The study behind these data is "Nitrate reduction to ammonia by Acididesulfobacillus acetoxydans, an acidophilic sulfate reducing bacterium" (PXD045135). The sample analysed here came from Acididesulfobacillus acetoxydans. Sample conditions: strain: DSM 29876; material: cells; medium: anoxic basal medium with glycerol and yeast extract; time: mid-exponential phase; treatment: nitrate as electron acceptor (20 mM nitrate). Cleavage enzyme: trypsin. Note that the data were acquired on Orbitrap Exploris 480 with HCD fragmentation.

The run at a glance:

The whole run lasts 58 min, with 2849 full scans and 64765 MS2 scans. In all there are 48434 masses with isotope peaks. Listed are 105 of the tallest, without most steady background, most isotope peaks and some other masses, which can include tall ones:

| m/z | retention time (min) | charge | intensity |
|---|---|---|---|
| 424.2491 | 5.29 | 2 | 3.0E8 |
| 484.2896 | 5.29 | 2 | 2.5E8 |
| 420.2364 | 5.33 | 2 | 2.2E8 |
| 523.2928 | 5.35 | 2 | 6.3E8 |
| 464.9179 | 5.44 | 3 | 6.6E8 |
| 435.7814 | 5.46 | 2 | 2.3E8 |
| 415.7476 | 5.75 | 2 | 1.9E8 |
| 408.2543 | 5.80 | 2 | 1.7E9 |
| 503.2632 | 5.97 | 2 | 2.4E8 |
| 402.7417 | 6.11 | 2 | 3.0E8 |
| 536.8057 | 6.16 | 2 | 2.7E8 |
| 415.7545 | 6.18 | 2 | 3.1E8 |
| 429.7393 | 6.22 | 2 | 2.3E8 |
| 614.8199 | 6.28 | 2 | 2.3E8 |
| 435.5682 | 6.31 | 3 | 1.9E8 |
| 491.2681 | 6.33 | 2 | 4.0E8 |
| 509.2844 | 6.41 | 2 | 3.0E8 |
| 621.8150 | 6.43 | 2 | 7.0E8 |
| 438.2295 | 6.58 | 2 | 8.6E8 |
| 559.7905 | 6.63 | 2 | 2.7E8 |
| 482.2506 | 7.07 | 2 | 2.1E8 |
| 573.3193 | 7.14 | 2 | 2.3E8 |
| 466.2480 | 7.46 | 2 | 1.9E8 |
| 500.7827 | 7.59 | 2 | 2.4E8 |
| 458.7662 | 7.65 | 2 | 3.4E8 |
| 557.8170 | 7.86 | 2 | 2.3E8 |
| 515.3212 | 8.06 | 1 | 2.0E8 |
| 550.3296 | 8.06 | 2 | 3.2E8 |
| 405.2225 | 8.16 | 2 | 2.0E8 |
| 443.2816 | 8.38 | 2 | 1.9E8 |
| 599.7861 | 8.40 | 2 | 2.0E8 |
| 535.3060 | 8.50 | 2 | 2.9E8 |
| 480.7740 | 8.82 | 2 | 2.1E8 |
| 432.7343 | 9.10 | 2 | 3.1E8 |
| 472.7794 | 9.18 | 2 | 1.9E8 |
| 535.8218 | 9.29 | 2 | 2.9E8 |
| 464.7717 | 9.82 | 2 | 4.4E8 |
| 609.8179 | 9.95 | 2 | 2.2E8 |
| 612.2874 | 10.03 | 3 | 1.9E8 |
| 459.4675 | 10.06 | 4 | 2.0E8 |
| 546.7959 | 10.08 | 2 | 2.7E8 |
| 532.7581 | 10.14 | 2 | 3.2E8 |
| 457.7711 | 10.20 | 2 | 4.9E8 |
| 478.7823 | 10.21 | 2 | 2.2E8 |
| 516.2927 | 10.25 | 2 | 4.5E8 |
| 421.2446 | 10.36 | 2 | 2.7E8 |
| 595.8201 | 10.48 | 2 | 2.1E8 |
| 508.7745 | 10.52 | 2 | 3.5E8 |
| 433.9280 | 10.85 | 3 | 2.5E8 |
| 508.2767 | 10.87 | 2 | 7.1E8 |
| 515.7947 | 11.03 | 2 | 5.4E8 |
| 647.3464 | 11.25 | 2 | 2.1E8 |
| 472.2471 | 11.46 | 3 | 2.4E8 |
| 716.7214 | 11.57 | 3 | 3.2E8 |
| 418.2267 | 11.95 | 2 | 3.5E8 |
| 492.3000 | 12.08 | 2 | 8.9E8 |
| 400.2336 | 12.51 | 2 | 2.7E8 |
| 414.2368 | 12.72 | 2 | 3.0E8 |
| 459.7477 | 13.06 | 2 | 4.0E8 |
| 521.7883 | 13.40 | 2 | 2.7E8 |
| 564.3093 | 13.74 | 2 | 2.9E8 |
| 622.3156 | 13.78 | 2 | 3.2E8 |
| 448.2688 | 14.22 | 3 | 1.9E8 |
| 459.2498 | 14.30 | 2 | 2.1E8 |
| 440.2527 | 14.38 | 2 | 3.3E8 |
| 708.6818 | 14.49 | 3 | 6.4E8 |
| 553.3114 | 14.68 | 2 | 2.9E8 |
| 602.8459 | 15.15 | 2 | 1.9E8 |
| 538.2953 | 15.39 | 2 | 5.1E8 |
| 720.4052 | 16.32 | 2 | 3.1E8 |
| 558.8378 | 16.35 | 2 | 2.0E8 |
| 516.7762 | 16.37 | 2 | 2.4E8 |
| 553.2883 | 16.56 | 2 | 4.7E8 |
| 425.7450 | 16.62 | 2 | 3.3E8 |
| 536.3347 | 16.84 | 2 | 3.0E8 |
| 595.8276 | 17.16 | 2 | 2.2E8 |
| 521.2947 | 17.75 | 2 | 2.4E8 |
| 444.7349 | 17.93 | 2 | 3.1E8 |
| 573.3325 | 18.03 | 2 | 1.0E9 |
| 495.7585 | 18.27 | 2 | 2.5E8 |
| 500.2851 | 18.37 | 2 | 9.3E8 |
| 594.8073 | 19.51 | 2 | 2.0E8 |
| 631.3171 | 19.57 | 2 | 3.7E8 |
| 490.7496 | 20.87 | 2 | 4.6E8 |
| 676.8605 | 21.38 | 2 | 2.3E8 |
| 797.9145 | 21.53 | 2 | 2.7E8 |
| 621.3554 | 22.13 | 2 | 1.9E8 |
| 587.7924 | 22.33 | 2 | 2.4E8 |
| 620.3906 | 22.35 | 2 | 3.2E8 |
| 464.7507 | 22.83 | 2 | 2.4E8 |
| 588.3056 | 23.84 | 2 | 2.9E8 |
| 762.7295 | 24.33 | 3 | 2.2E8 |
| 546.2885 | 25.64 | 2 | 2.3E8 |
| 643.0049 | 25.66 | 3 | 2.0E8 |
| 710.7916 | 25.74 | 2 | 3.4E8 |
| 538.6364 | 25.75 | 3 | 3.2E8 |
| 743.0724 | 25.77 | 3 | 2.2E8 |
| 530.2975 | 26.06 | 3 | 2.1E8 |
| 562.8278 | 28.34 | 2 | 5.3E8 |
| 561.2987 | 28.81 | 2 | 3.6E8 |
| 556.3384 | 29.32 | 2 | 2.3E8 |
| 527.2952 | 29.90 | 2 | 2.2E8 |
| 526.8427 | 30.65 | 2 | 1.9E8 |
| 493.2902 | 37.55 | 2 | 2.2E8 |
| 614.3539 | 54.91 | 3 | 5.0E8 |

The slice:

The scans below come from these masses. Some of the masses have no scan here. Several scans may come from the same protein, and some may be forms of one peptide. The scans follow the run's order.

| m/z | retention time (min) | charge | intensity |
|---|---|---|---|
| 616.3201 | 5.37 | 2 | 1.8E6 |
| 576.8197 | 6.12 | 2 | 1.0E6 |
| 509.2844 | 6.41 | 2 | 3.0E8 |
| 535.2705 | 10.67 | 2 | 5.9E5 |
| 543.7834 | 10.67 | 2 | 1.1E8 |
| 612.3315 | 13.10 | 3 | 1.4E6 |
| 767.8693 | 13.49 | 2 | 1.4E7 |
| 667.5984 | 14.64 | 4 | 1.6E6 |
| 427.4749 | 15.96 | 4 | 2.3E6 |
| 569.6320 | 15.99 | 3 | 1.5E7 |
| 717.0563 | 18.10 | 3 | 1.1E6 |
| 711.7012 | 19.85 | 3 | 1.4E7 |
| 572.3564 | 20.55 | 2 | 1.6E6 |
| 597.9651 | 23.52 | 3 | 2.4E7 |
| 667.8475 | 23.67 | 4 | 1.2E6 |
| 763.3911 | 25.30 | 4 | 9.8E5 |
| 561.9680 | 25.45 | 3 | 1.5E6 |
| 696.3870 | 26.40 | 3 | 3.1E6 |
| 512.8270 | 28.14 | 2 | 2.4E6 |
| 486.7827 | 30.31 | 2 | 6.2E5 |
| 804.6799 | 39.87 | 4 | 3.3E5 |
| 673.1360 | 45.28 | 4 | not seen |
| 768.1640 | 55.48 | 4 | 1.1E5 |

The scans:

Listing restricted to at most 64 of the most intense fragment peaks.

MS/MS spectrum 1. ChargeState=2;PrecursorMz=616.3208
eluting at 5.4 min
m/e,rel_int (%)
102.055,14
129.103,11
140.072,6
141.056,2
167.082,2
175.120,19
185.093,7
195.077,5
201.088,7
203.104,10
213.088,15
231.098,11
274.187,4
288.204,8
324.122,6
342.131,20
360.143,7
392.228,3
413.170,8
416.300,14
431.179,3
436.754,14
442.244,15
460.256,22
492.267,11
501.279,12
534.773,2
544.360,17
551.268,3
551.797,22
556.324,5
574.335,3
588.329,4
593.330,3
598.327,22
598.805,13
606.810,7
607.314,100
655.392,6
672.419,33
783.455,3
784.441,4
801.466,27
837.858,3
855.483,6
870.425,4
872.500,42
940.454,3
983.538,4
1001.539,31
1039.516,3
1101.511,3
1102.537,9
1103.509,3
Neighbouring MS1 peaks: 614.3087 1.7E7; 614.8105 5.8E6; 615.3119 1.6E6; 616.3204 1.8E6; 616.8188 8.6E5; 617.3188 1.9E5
Fragment ions: y1 +R 175.12, y2 +I 288.20, y3 +K 416.30, y4 +Q 544.36, y5 +Q 672.42, y6 +E 801.47, y7 +A 872.50, y7(2+) 436.75, y8 +E 1001.54, y8(2+) 501.28, y9(2+) +T 551.80, b2 +ET 231.10, b3 +E 360.14, b4 +A 431.18, y5-NH3 655.39, y6-H2O 783.46, y6-NH3 784.44, y6-H2O(2+) 392.23, y8-H2O 983.54, y8-H2O(2+) 492.27, b2-H2O 213.09, b3-H2O 342.13, b4-H2O 413.17, b9-H2O 1039.52, a1 102.06, a2 203.10, parent-H2O(2+) 607.31, internal-EA 201.09
Match: ETEAEQQKIR (confident)

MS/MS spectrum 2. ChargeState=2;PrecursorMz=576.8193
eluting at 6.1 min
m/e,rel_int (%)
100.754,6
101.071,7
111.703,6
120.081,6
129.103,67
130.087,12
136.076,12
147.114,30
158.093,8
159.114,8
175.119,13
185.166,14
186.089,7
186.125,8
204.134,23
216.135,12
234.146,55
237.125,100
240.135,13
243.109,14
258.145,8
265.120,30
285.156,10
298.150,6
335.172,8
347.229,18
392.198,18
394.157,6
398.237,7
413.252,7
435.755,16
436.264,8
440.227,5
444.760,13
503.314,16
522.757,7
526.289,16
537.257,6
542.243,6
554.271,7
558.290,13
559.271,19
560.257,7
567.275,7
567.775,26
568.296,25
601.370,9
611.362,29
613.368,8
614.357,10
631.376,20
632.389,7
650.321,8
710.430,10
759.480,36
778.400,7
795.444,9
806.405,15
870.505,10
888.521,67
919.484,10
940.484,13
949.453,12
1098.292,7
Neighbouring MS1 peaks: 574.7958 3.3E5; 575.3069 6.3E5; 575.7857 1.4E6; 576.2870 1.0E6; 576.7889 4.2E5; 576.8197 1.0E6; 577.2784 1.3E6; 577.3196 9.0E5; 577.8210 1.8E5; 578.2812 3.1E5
Fragment ions: y1 +K 147.11, y2 +S 234.15, y3 +I 347.23, y5 +GV 503.31, y6 +Q 631.38, y7 +K 759.48, y8 +E 888.52, y8(2+) 444.76, y9(2+) +Y 526.29, b2 +TY 265.12, b3 +E 394.16, b5 +KQ 650.32, b7 +GV 806.41, b8 +I 919.48, y1-H2O 129.10, y1-NH3 130.09, y2-H2O 216.14, y6-H2O 613.37, y6-NH3 614.36, y8-H2O 870.51, y8-H2O(2+) 435.76, a2 237.13, parent-NH3(2+) 568.30, internal-QG-CO 158.09, internal-QG 186.09, internal-EK-H2O 240.14, internal-EK 258.15, internal-QGV 285.16, internal-QGVI 398.24, internal-KQGV 413.25, imm. Q 101.07, imm. Y 136.08
Match: TYEKQGVISK (confident)

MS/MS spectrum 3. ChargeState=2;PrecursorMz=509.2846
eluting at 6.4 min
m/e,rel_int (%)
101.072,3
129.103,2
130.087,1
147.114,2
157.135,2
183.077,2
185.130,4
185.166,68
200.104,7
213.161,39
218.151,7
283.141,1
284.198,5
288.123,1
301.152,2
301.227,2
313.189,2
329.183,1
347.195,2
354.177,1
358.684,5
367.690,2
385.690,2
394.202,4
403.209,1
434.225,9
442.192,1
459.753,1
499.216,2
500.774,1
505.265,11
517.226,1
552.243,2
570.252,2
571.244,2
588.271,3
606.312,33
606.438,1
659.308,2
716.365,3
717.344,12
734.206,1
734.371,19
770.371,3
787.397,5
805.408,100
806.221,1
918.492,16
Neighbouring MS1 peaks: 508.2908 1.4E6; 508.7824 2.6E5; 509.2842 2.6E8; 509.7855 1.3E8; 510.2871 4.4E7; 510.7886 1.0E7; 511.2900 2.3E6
Fragment ions: y1 +K 147.11, y2 +A 218.15, y3 +E 347.20, y4 +S 434.23, y5 +A 505.27, y6 +T 606.31, y7 +Q 734.37, y7(2+) 367.69, y8 +A 805.41, y8(2+) 403.21, y9 +L 918.49, y9(2+) 459.75, b2 +VL 213.16, b3 +A 284.20, y1-H2O 129.10, y1-NH3 130.09, y3-H2O 329.18, y7-H2O 716.37, y7-NH3 717.34, y7-H2O(2+) 358.68, y8-H2O 787.40, y8-H2O(2+) 394.20, a2 185.17, parent-NH3(2+) 500.77, internal-LA-CO 157.14, internal-LA 185.13, internal-AQ 200.10, internal-AQT-H2O 283.14, internal-ASE 288.12, internal-AQT 301.15, internal-LAQ 313.19, imm. Q 101.07
Match: VLAQTASEAK (confident)

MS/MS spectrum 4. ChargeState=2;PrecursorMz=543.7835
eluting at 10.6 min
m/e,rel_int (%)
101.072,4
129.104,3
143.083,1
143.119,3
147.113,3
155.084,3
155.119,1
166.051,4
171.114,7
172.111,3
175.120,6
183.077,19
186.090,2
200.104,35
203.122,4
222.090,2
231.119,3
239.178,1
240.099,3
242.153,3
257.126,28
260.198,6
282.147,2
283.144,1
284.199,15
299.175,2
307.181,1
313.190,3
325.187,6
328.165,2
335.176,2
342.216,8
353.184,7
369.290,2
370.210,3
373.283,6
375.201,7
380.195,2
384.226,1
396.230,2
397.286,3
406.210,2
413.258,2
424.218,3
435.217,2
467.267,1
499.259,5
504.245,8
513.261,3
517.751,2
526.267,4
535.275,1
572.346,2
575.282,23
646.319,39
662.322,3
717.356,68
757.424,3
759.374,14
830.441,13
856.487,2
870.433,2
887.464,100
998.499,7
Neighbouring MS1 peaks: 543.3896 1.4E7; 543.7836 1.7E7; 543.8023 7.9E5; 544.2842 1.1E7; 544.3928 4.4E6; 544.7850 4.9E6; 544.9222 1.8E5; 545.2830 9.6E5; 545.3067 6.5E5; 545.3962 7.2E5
Fragment ions: y1 +R 175.12, y3 +AE 375.20, y4 +E 504.25, y5 +A 575.28, y6 +A 646.32, y7 +A 717.36, y8 +L 830.44, y9 +G 887.46, b2 +AQ 200.10, b3 +G 257.13, b4 +L 370.21, y9-NH3 870.43, y10-NH3 998.50, y10-H2O(2+) 499.26, b2-NH3 183.08, b3-NH3 240.10, b4-NH3 353.18, b5-NH3 424.22, a2 172.11, a4 342.22, parent-NH3(2+) 535.28, internal-AA 143.08, internal-GL-CO 143.12, internal-GL 171.11, internal-QG 186.09, internal-GLA 242.15, internal-QGL 299.18, internal-GLAA 313.19, imm. Q 101.07
Match: AQGLAAAEAER (confident)

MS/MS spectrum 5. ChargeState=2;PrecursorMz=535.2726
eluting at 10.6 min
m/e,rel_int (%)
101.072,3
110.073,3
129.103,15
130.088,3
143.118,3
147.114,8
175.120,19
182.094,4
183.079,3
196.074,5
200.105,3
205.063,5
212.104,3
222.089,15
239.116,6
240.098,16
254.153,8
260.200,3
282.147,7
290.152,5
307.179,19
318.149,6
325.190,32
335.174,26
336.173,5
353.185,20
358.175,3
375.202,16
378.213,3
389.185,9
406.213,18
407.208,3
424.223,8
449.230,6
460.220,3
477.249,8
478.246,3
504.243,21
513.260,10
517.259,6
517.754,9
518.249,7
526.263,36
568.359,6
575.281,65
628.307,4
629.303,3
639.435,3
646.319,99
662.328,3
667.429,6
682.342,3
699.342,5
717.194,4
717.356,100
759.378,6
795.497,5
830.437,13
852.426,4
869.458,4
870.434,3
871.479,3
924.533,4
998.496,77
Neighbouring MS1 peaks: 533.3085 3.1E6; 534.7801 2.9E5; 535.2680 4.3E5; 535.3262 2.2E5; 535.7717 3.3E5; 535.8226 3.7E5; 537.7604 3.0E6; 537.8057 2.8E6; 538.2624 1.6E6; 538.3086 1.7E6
Relative to scan 4, the neutral mass is about 17.02 Da lighter. Recurring here: that scan's y1, y3, y4, y5, y6, y7 and y8. Moved by the same mass: that scan's b2 to 183.08, b3 to 240.10, b4 to 353.19.
Fragment ions: y1 +R 175.12, y3 +AE 375.20, y4 +E 504.24, y5 +A 575.28, y6 +A 646.32, y7 +A 717.36, y8 +L 830.44, y10 +Q[Ammonia-loss]G 998.50, b2 +AQ[Ammonia-loss] 183.08, b3 +G 240.10, b4 +L 353.19, b5 +A 424.22, y3-NH3 358.18, y6-H2O 628.31, y7-H2O 699.34, y8-NH3(2+) 407.21, y9-H2O 869.46, y9-NH3 870.43, b3-H2O 222.09, b4-H2O 335.17, b5-H2O 406.21, b6-H2O 477.25, a3 212.10, a4 325.19, parent-H2O(2+) 526.26, internal-Q[Ammonia-loss]GL 282.15
Match: AQ[Ammonia-loss]GLAAAEAER (possible)

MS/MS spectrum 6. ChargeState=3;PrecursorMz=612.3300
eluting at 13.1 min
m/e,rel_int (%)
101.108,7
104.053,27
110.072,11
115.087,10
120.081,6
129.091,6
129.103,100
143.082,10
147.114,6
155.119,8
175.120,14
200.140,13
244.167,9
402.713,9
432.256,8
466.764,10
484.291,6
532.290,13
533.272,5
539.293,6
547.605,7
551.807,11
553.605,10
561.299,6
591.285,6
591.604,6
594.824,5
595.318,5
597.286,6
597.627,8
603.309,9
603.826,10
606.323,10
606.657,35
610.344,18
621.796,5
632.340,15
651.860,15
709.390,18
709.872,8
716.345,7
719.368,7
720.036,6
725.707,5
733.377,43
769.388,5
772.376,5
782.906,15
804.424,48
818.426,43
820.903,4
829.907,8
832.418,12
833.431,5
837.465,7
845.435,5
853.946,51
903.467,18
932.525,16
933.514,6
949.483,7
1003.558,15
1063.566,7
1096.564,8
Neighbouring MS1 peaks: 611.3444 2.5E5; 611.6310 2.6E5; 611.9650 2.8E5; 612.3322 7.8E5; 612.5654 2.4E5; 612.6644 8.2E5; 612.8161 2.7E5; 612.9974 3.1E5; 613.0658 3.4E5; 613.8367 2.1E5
Fragment ions: y1 +R 175.12, y3 +KE 432.26, y4 +E 561.30, y5 +A 632.34, y6 +T 733.38, y7 +A 804.42, y7(2+) 402.71, y8 +K 932.53, y8(2+) 466.76, y9 +A 1003.56, y12(2+) +AEV 651.86, y14(2+) +FD 782.91, y15(2+) +A 818.43, y16(2+) +A 853.95, b2 +KA 200.14, b5 +AFD 533.27, b8 +AEV 832.42, b9 +A 903.47, b11(2+) +KA 551.81, y6-NH3 716.35, y16-NH3(2+) 845.44, a1 101.11, parent-H2O(3+) 606.32, parent-NH3(3+) 606.66, internal-AA-CO 115.09, internal-AA 143.08, imm. F 120.08
Match: KAAFDAEVAKATAEKER (confident)

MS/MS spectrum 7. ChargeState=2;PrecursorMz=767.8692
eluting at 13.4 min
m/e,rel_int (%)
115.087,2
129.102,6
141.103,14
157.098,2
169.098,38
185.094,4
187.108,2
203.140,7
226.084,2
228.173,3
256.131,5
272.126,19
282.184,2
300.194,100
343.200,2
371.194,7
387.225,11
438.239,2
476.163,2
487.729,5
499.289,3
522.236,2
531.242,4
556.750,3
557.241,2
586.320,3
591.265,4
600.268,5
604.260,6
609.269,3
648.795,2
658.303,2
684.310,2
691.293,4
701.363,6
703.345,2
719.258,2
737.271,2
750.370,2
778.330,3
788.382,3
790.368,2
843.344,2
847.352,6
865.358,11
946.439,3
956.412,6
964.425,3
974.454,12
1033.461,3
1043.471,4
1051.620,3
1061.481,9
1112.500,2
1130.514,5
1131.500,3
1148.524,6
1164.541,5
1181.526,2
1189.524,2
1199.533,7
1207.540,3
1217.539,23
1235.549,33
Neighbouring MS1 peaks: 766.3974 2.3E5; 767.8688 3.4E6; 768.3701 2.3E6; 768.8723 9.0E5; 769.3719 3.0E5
Fragment ions: y2 +AL 203.14, y3 +P 300.19, y4 +S 387.23, y12 1164.54, b3 +GDV 272.13, b4 +V 371.19, b5 +K 499.29, b6 +S 586.32, b8 +DS 788.38, b10 +GE 974.45, b10(2+) 487.73, b11 +S 1061.48, b11(2+) 531.24, b12 +S 1148.52, b13 +S 1235.55, y3-H2O 282.18, b11-H2O 1043.47, b11-H2O(2+) 522.24, b12-H2O 1130.51, b12-NH3 1131.50, b13-H2O 1217.54, b13-H2O(2+) 609.27, a4 343.20, internal-PA-CO 141.10, internal-SP-CO 157.10, internal-PA 169.10, internal-SP 185.09, internal-VK 228.17, internal-SPA 256.13
Match: GDVVKSDSGESSSPAL (confident)

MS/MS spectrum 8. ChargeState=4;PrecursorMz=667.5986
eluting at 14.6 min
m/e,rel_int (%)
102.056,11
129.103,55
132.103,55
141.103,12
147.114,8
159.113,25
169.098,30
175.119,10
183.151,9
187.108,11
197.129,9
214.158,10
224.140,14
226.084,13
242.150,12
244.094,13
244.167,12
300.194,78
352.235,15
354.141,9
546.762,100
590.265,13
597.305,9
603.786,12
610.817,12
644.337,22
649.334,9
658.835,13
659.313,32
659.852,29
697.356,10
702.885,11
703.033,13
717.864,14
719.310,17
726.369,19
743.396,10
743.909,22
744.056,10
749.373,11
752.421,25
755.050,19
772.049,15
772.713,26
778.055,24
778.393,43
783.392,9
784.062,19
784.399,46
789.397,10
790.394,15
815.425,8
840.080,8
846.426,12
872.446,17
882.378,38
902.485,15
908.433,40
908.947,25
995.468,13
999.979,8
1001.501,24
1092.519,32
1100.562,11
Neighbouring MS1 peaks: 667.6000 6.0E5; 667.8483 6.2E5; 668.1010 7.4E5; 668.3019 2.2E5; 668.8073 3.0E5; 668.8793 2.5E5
Fragment ions: y1 +L 132.10, y3 +PA 300.19, b2 +QL 242.15, b13(2+) 702.89, b14(2+) +V 752.42, b20(3+) 703.03, y22-NH3(2+) 1092.52, b2-H2O 224.14, b3-H2O 352.24, b14-NH3(2+) 743.91, a2 214.16, imm. E 102.06
Match: QLKPVPAENRGDVVKSDSGESSSPAL (possible)

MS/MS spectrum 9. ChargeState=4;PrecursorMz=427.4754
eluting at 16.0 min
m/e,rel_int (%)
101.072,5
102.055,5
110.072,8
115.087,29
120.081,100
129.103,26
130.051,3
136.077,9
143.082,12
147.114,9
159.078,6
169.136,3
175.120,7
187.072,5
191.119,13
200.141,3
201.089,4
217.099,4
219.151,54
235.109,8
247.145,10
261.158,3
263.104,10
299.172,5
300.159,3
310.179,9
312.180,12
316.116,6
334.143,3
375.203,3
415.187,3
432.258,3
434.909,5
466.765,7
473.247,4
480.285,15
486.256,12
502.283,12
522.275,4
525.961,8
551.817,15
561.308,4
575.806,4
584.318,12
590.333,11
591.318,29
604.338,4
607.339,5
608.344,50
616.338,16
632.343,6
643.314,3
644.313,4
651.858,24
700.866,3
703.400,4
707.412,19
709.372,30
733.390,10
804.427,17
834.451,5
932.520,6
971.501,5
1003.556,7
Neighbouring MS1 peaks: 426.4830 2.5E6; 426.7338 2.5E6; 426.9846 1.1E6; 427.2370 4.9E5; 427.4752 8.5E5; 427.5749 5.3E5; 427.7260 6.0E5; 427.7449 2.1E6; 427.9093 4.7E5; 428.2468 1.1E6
Compared with scan 6, this peptide measures about 128.10 Da lighter. Recurring here: scan 6's y4, y5, y6, y7, y8, y8(2+), y9 and y12(2+).
Fragment ions: y1 +R 175.12, y3 +KE 432.26, y4 +E 561.31, y5 +A 632.34, y6 +T 733.39, y7 +A 804.43, y8 +K 932.52, y8(2+) 466.77, y9 +A 1003.56, y9(2+) 502.28, y10(2+) +V 551.82, y11(2+) +E 616.34, y12(2+) +A 651.86, y12(3+) 434.91, y13(2+) +D 709.37, y13(3+) 473.25, y14(3+) +F 522.28, b2 +AA 143.08, y11-H2O(2+) 607.34, y13-NH3(2+) 700.87, a2 115.09, internal-DA-CO 159.08, internal-DA 187.07, internal-AK 200.14, internal-AE 201.09, internal-FD-CO 235.11, internal-FD 263.10, internal-AEV 300.16, internal-DAE 316.12, internal-AFD 334.14, internal-DAEV 415.19, imm. E 102.06, imm. F 120.08
Match: AAFDAEVAKATAEKER (confident)
Looks chimeric with: FVQGLYK (2+, m/z 427.75): y1 147.11, b2 247.15, y2 310.18, b3 375.20, y4 480.29, y5 608.34, y6 707.41

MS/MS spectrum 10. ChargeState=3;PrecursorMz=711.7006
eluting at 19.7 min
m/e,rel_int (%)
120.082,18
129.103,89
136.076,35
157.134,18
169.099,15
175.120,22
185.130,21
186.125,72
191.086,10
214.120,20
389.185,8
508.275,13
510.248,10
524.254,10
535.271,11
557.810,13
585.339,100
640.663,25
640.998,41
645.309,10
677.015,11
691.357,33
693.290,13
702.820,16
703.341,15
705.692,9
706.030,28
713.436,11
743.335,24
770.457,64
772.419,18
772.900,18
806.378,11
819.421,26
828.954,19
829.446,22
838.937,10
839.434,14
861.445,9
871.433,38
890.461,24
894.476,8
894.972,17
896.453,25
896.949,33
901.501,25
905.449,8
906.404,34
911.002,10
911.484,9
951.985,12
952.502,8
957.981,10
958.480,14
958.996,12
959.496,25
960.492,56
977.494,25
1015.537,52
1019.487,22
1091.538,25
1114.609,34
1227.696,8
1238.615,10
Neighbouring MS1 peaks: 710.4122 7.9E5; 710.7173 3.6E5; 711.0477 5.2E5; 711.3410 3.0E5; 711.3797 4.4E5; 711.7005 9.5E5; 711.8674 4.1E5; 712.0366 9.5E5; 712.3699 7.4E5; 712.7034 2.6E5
Fragment ions: y1 +R 175.12, y5 585.34, y6 +K 713.44, y7 +G 770.46, y8 +M 901.50, y9 +N 1015.54, y9(2+) 508.28, y10 +V 1114.61, y10(2+) 557.81, y11 +I 1227.70, y15(2+) 838.94, y16(2+) +D 896.45, y17(2+) +K 960.49, y17(3+) 640.66, b2 +NV 214.12, b7 743.34, b8 +Y 906.40, b9 +I 1019.49, b9(2+) 510.25, y17-NH3(2+) 951.99, a2 186.13, parent-H2O(3+) 705.69, parent-NH3(3+) 706.03, imm. Y 136.08, y17(3+) 13C 641.00, y15(2+) 13C 839.43, y16(2+) 13C 896.95
Match: NVKDGNDYIVNMGKPEIAR (confident)
Looks chimeric with: IAFNSAQGVQTMR (2+, m/z 711.87): b2 185.13, y4 535.27, y6 691.36, y7 819.42, y8 890.46, y9 977.49, y10 1091.54

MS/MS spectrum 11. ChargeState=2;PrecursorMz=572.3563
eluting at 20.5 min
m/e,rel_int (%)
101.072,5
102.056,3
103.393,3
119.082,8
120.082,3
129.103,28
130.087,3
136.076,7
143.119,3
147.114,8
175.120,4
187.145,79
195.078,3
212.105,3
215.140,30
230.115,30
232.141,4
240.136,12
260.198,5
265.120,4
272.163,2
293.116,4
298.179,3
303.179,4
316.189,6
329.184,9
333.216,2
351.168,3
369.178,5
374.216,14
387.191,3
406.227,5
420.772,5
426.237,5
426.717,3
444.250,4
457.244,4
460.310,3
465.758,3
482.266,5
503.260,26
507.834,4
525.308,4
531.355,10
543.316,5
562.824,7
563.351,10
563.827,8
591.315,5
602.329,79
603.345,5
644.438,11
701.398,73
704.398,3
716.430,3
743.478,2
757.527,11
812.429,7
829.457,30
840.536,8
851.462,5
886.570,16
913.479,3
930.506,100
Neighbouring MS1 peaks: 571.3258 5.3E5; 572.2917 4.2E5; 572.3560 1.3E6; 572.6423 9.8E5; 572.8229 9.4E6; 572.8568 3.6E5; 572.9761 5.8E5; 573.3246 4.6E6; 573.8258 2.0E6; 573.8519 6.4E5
Fragment ions: y1 +K 147.11, y2 +L 260.20, y4 +TV 460.31, y5 +A 531.36, y6 +I 644.44, y7 +L 757.53, y8 +E 886.57, y9(2+) +K 507.83, b3 +EKE 387.19, y1-H2O 129.10, y1-NH3 130.09, b2-H2O 240.14, b3-H2O 369.18, b4-H2O 482.27, b5-H2O(2+) 298.18, a1 102.06, parent-H2O(2+) 563.35
Match: EKELIATVLK (probable)
Looks chimeric with: TITQVVEAAGR (2+, m/z 572.82): y1 175.12, b2 215.14, y2 232.14, y3 303.18, b3 316.19, y4 374.22, b4 444.25, y5 503.26, b5 543.32, y6 602.33, y7 701.40, y8 829.46, y9 930.51

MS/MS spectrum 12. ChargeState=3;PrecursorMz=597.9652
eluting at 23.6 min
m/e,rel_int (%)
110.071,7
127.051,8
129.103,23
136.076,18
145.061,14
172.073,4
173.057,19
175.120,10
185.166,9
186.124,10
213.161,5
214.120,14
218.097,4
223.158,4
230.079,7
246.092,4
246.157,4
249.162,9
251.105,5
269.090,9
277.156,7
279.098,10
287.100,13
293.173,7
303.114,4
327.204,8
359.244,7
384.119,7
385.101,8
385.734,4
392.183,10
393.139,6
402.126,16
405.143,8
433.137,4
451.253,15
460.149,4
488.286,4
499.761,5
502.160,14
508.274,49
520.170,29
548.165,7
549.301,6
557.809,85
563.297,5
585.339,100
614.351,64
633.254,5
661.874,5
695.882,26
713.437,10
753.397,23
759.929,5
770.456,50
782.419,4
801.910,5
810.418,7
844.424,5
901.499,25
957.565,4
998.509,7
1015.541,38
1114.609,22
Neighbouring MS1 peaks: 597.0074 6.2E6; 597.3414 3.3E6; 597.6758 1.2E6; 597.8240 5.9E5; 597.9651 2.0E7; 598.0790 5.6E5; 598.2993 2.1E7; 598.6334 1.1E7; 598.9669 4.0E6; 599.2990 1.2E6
Compared with scan 10, this peptide measures about 341.21 Da lighter. Recurring here: that scan's y5, y6, y7, y8, y9, y9(2+), y10 and y10(2+). Moved by the same mass: scan 10's b7 to 402.13 (b4 here).
Fragment ions: y1 +R 175.12, y2 +A 246.16, y3 +I 359.24, y4 +E 488.29, y5 +P 585.34, y5(2+) 293.17, y6 +K 713.44, y7 +G 770.46, y7(2+) 385.73, y8 +M 901.50, y8(2+) 451.25, y9 +N 1015.54, y9(2+) 508.27, y10 +V 1114.61, y10(2+) 557.81, y11(2+) +I 614.35, y12(2+) +Y 695.88, y13(2+) +D 753.40, y14(2+) +N 810.42, b2 +DG 173.06, b3 +N 287.10, b4 +D 402.13, y9-NH3 998.51, y9-NH3(2+) 499.76, y10-NH3(2+) 549.30, y14-NH3(2+) 801.91, b3-H2O 269.09, b4-H2O 384.12, b4-NH3 385.10, b5-NH3 548.17, a2 145.06, internal-GN 172.07, internal-IV-CO 185.17, internal-GK 186.12, internal-IV 213.16, internal-VN 214.12, internal-NM-CO 218.10, internal-ND 230.08, internal-NM 246.09, internal-YI-CO 249.16, internal-DY-CO 251.11, internal-YI 277.16, internal-DY 279.10, internal-NMG 303.11, internal-IVN 327.20, internal-DYI 392.18, imm. Y 136.08
Match: DGNDYIVNMGKPEIAR (confident)

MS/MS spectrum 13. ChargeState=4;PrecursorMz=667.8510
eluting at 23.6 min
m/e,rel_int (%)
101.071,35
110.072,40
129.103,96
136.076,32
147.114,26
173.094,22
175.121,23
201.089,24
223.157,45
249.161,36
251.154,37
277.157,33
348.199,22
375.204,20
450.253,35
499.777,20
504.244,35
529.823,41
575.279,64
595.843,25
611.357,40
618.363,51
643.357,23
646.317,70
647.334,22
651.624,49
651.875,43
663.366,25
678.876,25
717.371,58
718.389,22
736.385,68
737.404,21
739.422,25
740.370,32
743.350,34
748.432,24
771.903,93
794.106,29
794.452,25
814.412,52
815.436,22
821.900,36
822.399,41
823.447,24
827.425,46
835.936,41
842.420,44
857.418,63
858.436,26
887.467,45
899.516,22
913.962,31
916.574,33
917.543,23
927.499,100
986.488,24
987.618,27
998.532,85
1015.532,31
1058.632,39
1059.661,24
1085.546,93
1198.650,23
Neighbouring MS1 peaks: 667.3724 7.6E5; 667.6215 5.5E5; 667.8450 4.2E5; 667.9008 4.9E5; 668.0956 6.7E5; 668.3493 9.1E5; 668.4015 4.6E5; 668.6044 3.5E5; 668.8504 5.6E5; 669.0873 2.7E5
Against scan 4, this peptide measures about 1581.82 Da heavier. The peaks in common include scan 4's y1, y3, y4, y5, y6, y7 and y9.
Fragment ions: y1 +R 175.12, y3 +AE 375.20, y4 +E 504.24, y5 +A 575.28, y6 +A 646.32, y7 +A 717.37, y9 +GL 887.47, y10 +Q 1015.53, y13(2+) +AKA 643.36, y14(2+) +A 678.88, y15(2+) +D 736.39, y16(2+) +A 771.90, y17(2+) +Q 835.94, y25(3+) 823.45, b2 +AE 201.09, b8 814.41, b9 +L 927.50, b10 +A 998.53, b10(2+) 499.78, b17(2+) 827.43, b7-NH3 740.37, a2 173.09, imm. Q 101.07
Match: AEALRSEGLAQADAAKAQGLAAAEAER (confident)

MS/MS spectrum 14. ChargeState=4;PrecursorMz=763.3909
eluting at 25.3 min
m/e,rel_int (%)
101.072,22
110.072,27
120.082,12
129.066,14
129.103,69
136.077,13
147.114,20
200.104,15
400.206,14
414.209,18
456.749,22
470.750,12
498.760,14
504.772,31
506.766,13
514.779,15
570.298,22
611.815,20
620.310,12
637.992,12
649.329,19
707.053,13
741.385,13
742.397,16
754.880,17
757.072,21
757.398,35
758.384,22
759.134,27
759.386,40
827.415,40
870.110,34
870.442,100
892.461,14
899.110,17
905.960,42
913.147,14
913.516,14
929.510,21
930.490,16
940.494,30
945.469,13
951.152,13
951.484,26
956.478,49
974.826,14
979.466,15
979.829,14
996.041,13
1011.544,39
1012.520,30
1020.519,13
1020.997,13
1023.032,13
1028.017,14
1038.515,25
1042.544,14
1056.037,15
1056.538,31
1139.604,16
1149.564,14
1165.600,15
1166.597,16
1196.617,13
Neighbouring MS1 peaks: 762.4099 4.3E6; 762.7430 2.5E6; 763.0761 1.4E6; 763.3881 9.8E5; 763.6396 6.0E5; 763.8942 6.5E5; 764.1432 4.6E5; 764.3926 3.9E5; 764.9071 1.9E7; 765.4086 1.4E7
Fragment ions: y1 +K 147.11, y5 620.31, y8(2+) +FTK 498.76, y10 +AE 1196.62, y15(2+) 870.44, y16(2+) +A 905.96, y17(2+) +T 956.48, y17(3+) 637.99, y18(2+) +Q 1020.52, y19(2+) +A 1056.04, y23(3+) 870.11, y25(3+) +DQ 951.15, y26(3+) +A 974.83, b2 +AG 129.07, b3 +A 200.10, b8 827.42, b8(2+) 414.21, b9 +L 940.49, b9(2+) 470.75, b10 +A 1011.54, b11 +Q 1139.60, b11(2+) 570.30, b20(2+) 1028.02, y1-H2O 129.10, b12-H2O(2+) 611.82, a2 101.07, parent-NH3(4+) 759.13, imm. F 120.08, parent-NH3(4+) 13C 759.39, y25(3+) 13C 951.48, y19(2+) 13C 1056.54
Match: AGADQERVLAQTASEAKQAEFTKDMNLK (probable)

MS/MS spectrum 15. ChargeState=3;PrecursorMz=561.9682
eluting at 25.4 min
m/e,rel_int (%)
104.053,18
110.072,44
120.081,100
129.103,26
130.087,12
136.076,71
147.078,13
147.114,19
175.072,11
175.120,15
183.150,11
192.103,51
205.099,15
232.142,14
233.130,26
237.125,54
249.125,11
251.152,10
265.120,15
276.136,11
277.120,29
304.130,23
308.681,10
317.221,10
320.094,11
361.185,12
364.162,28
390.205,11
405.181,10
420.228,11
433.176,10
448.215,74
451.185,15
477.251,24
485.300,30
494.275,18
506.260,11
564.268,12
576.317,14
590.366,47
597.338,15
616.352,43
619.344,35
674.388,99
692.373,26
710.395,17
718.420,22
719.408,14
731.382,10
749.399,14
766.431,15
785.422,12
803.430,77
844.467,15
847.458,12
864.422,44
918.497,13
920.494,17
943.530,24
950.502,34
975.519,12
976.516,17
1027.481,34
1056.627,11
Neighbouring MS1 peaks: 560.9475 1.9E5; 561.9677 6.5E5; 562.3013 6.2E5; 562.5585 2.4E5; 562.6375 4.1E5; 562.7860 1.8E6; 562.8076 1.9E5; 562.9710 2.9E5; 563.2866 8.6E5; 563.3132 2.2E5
Fragment ions: y1 +K 147.11, y4 +MAA 420.23, y6 +PV 616.35, y6(2+) 308.68, y7 +D 731.38, y8 +L 844.47, y9 +V 943.53, y10 +I 1056.63, y11(2+) +H 597.34, y13(2+) +PE 710.40, b2 +YT 265.12, b8(2+) 477.25, y1-H2O 129.10, y1-NH3 130.09, a2 237.13, internal-PEH 364.16, internal-PEHIV 576.32, imm. M 104.05, imm. H 110.07, imm. Y 136.08
Match: YTPEHIVLDPVMAAK (confident)
Looks chimeric with: SSFELLSEGR (2+, m/z 562.79): b2 175.07, y1 175.12, y2 232.14, y3 361.19, y4 448.22, b4 451.19, b5 564.27, y6 674.39, y7 803.43, y8 950.50

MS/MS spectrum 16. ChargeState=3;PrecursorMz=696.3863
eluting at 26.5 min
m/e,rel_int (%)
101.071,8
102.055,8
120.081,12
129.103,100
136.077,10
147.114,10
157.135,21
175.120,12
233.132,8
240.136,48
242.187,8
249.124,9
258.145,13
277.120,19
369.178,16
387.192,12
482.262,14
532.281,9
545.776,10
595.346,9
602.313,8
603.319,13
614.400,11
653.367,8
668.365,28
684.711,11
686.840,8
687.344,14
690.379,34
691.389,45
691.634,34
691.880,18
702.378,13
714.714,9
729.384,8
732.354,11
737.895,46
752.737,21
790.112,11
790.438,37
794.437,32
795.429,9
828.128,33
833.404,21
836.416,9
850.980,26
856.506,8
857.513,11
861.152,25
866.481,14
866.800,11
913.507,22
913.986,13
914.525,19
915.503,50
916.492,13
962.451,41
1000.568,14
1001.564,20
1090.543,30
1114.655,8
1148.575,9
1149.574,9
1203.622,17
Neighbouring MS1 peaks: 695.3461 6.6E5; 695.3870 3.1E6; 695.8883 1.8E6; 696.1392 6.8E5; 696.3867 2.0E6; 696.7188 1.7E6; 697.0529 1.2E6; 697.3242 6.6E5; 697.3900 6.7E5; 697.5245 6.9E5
Compared with scan 11, the neutral mass is about 943.44 Da heavier. The peaks in common include scan 11's b3 and y1. Shifted by that mass: scan 11's y2 to 1203.62 (y10 here).
Fragment ions: y1 +K 147.11, y4 +EQQ 532.28, y5 +A 603.32, y6 +E 732.35, y7 +T 833.40, y8 +E 962.45, y9 +K 1090.54, y9(2+) 545.78, y10 +L 1203.62, y10(2+) 602.31, y12(2+) +TV 702.38, y13(2+) +A 737.90, y14(2+) +I 794.44, y15(2+) +L 850.98, y16(2+) +E 915.50, y17(3+) +K 653.37, b2 +EK 258.15, b3 +E 387.19, y1-H2O 129.10, y13-NH3(2+) 729.38, b2-H2O 240.14, b3-H2O 369.18, b4-H2O 482.26, b5-H2O 595.35, a1 102.06, parent-H2O(3+) 690.38, internal-LK 242.19, imm. Q 101.07
Match: EKELIATVLKETEAEQQK (confident)

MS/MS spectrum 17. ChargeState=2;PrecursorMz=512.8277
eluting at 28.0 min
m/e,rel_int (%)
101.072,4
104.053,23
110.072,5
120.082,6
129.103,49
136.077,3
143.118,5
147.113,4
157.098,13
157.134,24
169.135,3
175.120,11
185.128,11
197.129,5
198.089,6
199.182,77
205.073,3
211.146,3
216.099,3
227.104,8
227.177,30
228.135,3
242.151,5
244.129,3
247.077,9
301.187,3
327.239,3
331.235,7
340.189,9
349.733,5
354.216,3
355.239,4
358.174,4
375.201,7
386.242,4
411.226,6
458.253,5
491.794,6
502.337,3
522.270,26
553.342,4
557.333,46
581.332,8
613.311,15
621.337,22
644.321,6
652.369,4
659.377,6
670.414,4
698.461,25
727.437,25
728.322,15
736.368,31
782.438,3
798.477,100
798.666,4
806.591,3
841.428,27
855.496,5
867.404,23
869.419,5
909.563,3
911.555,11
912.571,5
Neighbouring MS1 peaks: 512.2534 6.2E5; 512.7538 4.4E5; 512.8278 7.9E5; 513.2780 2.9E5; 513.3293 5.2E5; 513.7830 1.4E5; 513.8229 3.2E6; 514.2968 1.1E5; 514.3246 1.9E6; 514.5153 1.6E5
Fragment ions: y1 +K 147.11, y3 +LA 331.24, y5 +PE 557.33, y6 +L 670.41, y7 +G 727.44, y8 +A 798.48, y9 +L 911.56, b2 +LL 227.18, b4 +AG 355.24, y1-H2O 129.10, a2 199.18, a4 327.24, internal-LAG 242.15, internal-LPE 340.19, internal-PELA 411.23
Match: LLAGLPELAK (confident)
Looks chimeric with: GVMDVFAER (2+, m/z 512.25): b2 157.10, y1 175.12, y3 375.20, y4 522.27, y5 621.34, y6 736.37, y7 867.40

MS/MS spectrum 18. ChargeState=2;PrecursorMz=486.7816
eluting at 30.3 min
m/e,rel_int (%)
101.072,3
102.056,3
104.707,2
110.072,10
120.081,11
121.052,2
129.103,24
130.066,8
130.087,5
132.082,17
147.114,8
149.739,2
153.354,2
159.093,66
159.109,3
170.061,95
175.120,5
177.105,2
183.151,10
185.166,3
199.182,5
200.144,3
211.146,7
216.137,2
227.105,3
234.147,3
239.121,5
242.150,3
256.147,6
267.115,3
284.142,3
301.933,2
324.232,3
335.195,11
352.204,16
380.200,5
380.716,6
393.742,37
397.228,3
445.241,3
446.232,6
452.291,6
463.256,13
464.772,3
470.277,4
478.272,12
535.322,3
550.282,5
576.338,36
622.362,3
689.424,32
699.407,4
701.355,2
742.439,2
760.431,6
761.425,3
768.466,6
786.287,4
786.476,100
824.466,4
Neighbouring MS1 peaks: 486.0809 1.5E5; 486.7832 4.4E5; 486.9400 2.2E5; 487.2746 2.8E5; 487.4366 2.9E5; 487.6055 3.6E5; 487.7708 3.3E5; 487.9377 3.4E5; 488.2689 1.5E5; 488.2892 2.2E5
Fragment ions: y1 +K 147.11, y2 +S 234.15, y3 +T 335.20, y4 +Q 463.26, y5 +I 576.34, y6 +L 689.42, y7 +P 786.48, y7(2+) 393.74, b2 +WP 284.14, b3 +L 397.23, y1-H2O 129.10, y1-NH3 130.09, y2-H2O 216.14, y4-H2O 445.24, y4-NH3 446.23, y7-H2O 768.47, a2 256.15, parent-NH3(2+) 478.27, internal-PL-CO 183.15, internal-PL 211.15, internal-IQ 242.15, internal-PLI 324.23, internal-PLIQ 452.29, imm. Q 101.07, imm. W 159.09
Match: WPLIQTSK (confident)

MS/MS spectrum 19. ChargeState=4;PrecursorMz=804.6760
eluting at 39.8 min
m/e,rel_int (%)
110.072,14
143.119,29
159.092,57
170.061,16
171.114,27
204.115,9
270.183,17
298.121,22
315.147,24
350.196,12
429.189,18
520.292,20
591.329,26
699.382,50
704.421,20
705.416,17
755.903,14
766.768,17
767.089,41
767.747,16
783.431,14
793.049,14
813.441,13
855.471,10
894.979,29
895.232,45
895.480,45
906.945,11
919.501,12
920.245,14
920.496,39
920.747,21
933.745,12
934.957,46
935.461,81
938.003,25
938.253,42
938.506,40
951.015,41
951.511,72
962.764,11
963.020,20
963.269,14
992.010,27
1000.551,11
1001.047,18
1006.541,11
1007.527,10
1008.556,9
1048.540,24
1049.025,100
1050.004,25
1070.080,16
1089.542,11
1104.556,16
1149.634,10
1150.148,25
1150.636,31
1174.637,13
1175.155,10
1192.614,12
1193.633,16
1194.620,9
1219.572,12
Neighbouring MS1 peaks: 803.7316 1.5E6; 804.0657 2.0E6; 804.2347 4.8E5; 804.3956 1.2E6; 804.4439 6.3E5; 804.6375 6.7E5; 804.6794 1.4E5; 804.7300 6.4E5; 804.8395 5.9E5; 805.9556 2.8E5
Fragment ions: y6 699.38, y6(2+) 350.20, y8 +GV 855.47, y10(2+) +LA 520.29, y12-H2O 1193.63, y12-NH3 1194.62, imm. H 110.07, imm. W 159.09
Match: GGAEWLADQLHGKGNIILMDGLAGVPAENIR (possible)

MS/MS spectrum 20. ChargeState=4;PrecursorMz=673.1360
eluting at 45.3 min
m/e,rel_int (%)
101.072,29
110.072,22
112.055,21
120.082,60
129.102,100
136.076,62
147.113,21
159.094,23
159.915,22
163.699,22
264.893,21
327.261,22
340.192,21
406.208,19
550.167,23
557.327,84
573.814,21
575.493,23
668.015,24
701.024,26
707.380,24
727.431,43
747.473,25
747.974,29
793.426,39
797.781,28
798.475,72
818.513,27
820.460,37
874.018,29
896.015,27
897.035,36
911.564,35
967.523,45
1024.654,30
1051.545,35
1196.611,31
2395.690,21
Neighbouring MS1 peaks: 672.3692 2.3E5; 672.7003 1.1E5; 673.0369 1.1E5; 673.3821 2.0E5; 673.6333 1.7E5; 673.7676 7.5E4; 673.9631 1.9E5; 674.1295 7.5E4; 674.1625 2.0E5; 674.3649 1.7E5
Against scan 17, this peptide measures about 1664.87 Da heavier. The peaks in common include scan 17's y1, y5, y7, y8 and y9.
Fragment ions: y1 +K 147.11, y5 557.33, y7 +GL 727.43, y8 +A 798.48, y9 +L 911.56, y10 +L 1024.65, y14(2+) 747.47, y16(2+) +AA 818.51, y1-H2O 129.10, y17-NH3(2+) 874.02, imm. Q 101.07, imm. Y 136.08, y14(2+) 13C 747.97
Match: AKAYQNYSQAAILDKLLAGLPELAK (probable)

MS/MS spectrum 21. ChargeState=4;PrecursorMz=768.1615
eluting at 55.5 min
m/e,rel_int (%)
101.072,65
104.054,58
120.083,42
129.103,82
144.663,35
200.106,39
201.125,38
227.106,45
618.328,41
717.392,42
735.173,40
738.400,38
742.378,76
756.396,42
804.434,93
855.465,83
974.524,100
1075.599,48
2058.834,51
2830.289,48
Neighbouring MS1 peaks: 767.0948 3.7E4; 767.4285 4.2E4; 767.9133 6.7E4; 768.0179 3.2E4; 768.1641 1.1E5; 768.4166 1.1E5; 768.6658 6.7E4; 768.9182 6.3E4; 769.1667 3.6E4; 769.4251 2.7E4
Fragment ions: y5 618.33, y6 +V 717.39, y7 +S 804.43, y9 +GI 974.52, y10 +T 1075.60, b2 +VT 201.13, b7 742.38, b8 +I 855.47, y1-H2O 129.10, internal-AQ 200.11, internal-PE 227.11, imm. Q 101.07, imm. M 104.05
Match: VTQDVAQIMAQAPELVEGLTGISVGDWLK with an M+1 precursor (probable)

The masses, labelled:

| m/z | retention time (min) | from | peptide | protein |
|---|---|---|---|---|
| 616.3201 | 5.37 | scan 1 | ETEAEQQKIR | Flotillin, C-terminal domain protein (A0A8S0WWC2) |
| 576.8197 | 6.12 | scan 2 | TYEKQGVISK | Periplasmic binding protein domain (A0A8S0XCM3) |
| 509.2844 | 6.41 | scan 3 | VLAQTASEAK | Flotillin, C-terminal domain protein (A0A8S0WWC2) |
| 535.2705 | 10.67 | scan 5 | AQ[Ammonia-loss]GLAAAEAER (uncertain) | Flotillin, C-terminal domain protein (A0A8S0WWC2), if the peptide is right |
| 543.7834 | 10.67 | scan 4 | AQGLAAAEAER | Flotillin, C-terminal domain protein (A0A8S0WWC2) |
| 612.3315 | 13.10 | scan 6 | KAAFDAEVAKATAEKER | Flotillin, C-terminal domain protein (A0A8S0WWC2) |
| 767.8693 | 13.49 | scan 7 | GDVVKSDSGESSSPAL | Flotillin, C-terminal domain protein (A0A8S0WWC2) |
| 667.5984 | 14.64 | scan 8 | QLKPVPAENRGDVVKSDSGESSSPAL (uncertain) | Flotillin, C-terminal domain protein (A0A8S0WWC2), if the peptide is right |
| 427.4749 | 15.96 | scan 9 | AAFDAEVAKATAEKER | Flotillin, C-terminal domain protein (A0A8S0WWC2) |
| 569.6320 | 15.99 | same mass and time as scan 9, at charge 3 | AAFDAEVAKATAEKER | Flotillin, C-terminal domain protein (A0A8S0WWC2) |
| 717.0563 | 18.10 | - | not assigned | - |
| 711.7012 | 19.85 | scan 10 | NVKDGNDYIVNMGKPEIAR | Flotillin, C-terminal domain protein (A0A8S0WWC2) |
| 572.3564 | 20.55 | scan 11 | EKELIATVLK | Flotillin, C-terminal domain protein (A0A8S0WWC2) |
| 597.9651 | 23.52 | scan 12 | DGNDYIVNMGKPEIAR | Flotillin, C-terminal domain protein (A0A8S0WWC2) |
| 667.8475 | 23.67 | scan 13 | AEALRSEGLAQADAAKAQGLAAAEAER | Flotillin, C-terminal domain protein (A0A8S0WWC2) |
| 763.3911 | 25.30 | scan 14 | AGADQERVLAQTASEAKQAEFTKDMNLK | Flotillin, C-terminal domain protein (A0A8S0WWC2) |
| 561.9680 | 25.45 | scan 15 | YTPEHIVLDPVMAAK | Hydroxymethylpyrimidine/phosphomethylpyrimidine kinase (A0A8S0X4U2) |
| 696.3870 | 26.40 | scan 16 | EKELIATVLKETEAEQQK | Flotillin, C-terminal domain protein (A0A8S0WWC2) |
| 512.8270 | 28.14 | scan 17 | LLAGLPELAK | Flotillin, C-terminal domain protein (A0A8S0WWC2) |
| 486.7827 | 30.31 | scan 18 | WPLIQTSK | Flotillin, C-terminal domain protein (A0A8S0WWC2) |
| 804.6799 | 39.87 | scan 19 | GGAEWLADQLHGKGNIILMDGLAGVPAENIR (uncertain) | Periplasmic binding protein domain (A0A8S0XCM3), if the peptide is right |
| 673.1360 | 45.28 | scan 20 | AKAYQNYSQAAILDKLLAGLPELAK | Flotillin, C-terminal domain protein (A0A8S0WWC2) |
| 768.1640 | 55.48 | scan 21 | VTQDVAQIMAQAPELVEGLTGISVGDWLK with an M+1 precursor | Flotillin, C-terminal domain protein (A0A8S0WWC2) |

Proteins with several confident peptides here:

- Scans 1, 3, 4, 6, 7, 9, 10, 11, 12, 13, 14, 16, 17, 18, 20 and 21: 16 peptides of Flotillin, C-terminal domain protein (DEACI_0823, A0A8S0WWC2). These scans cover residues 56-63, 177-195, 227-271, 311-330, 348-374, 399-423, 450-478 and 489-504 of its 504 residues. Scans 5 and 8 may belong here too.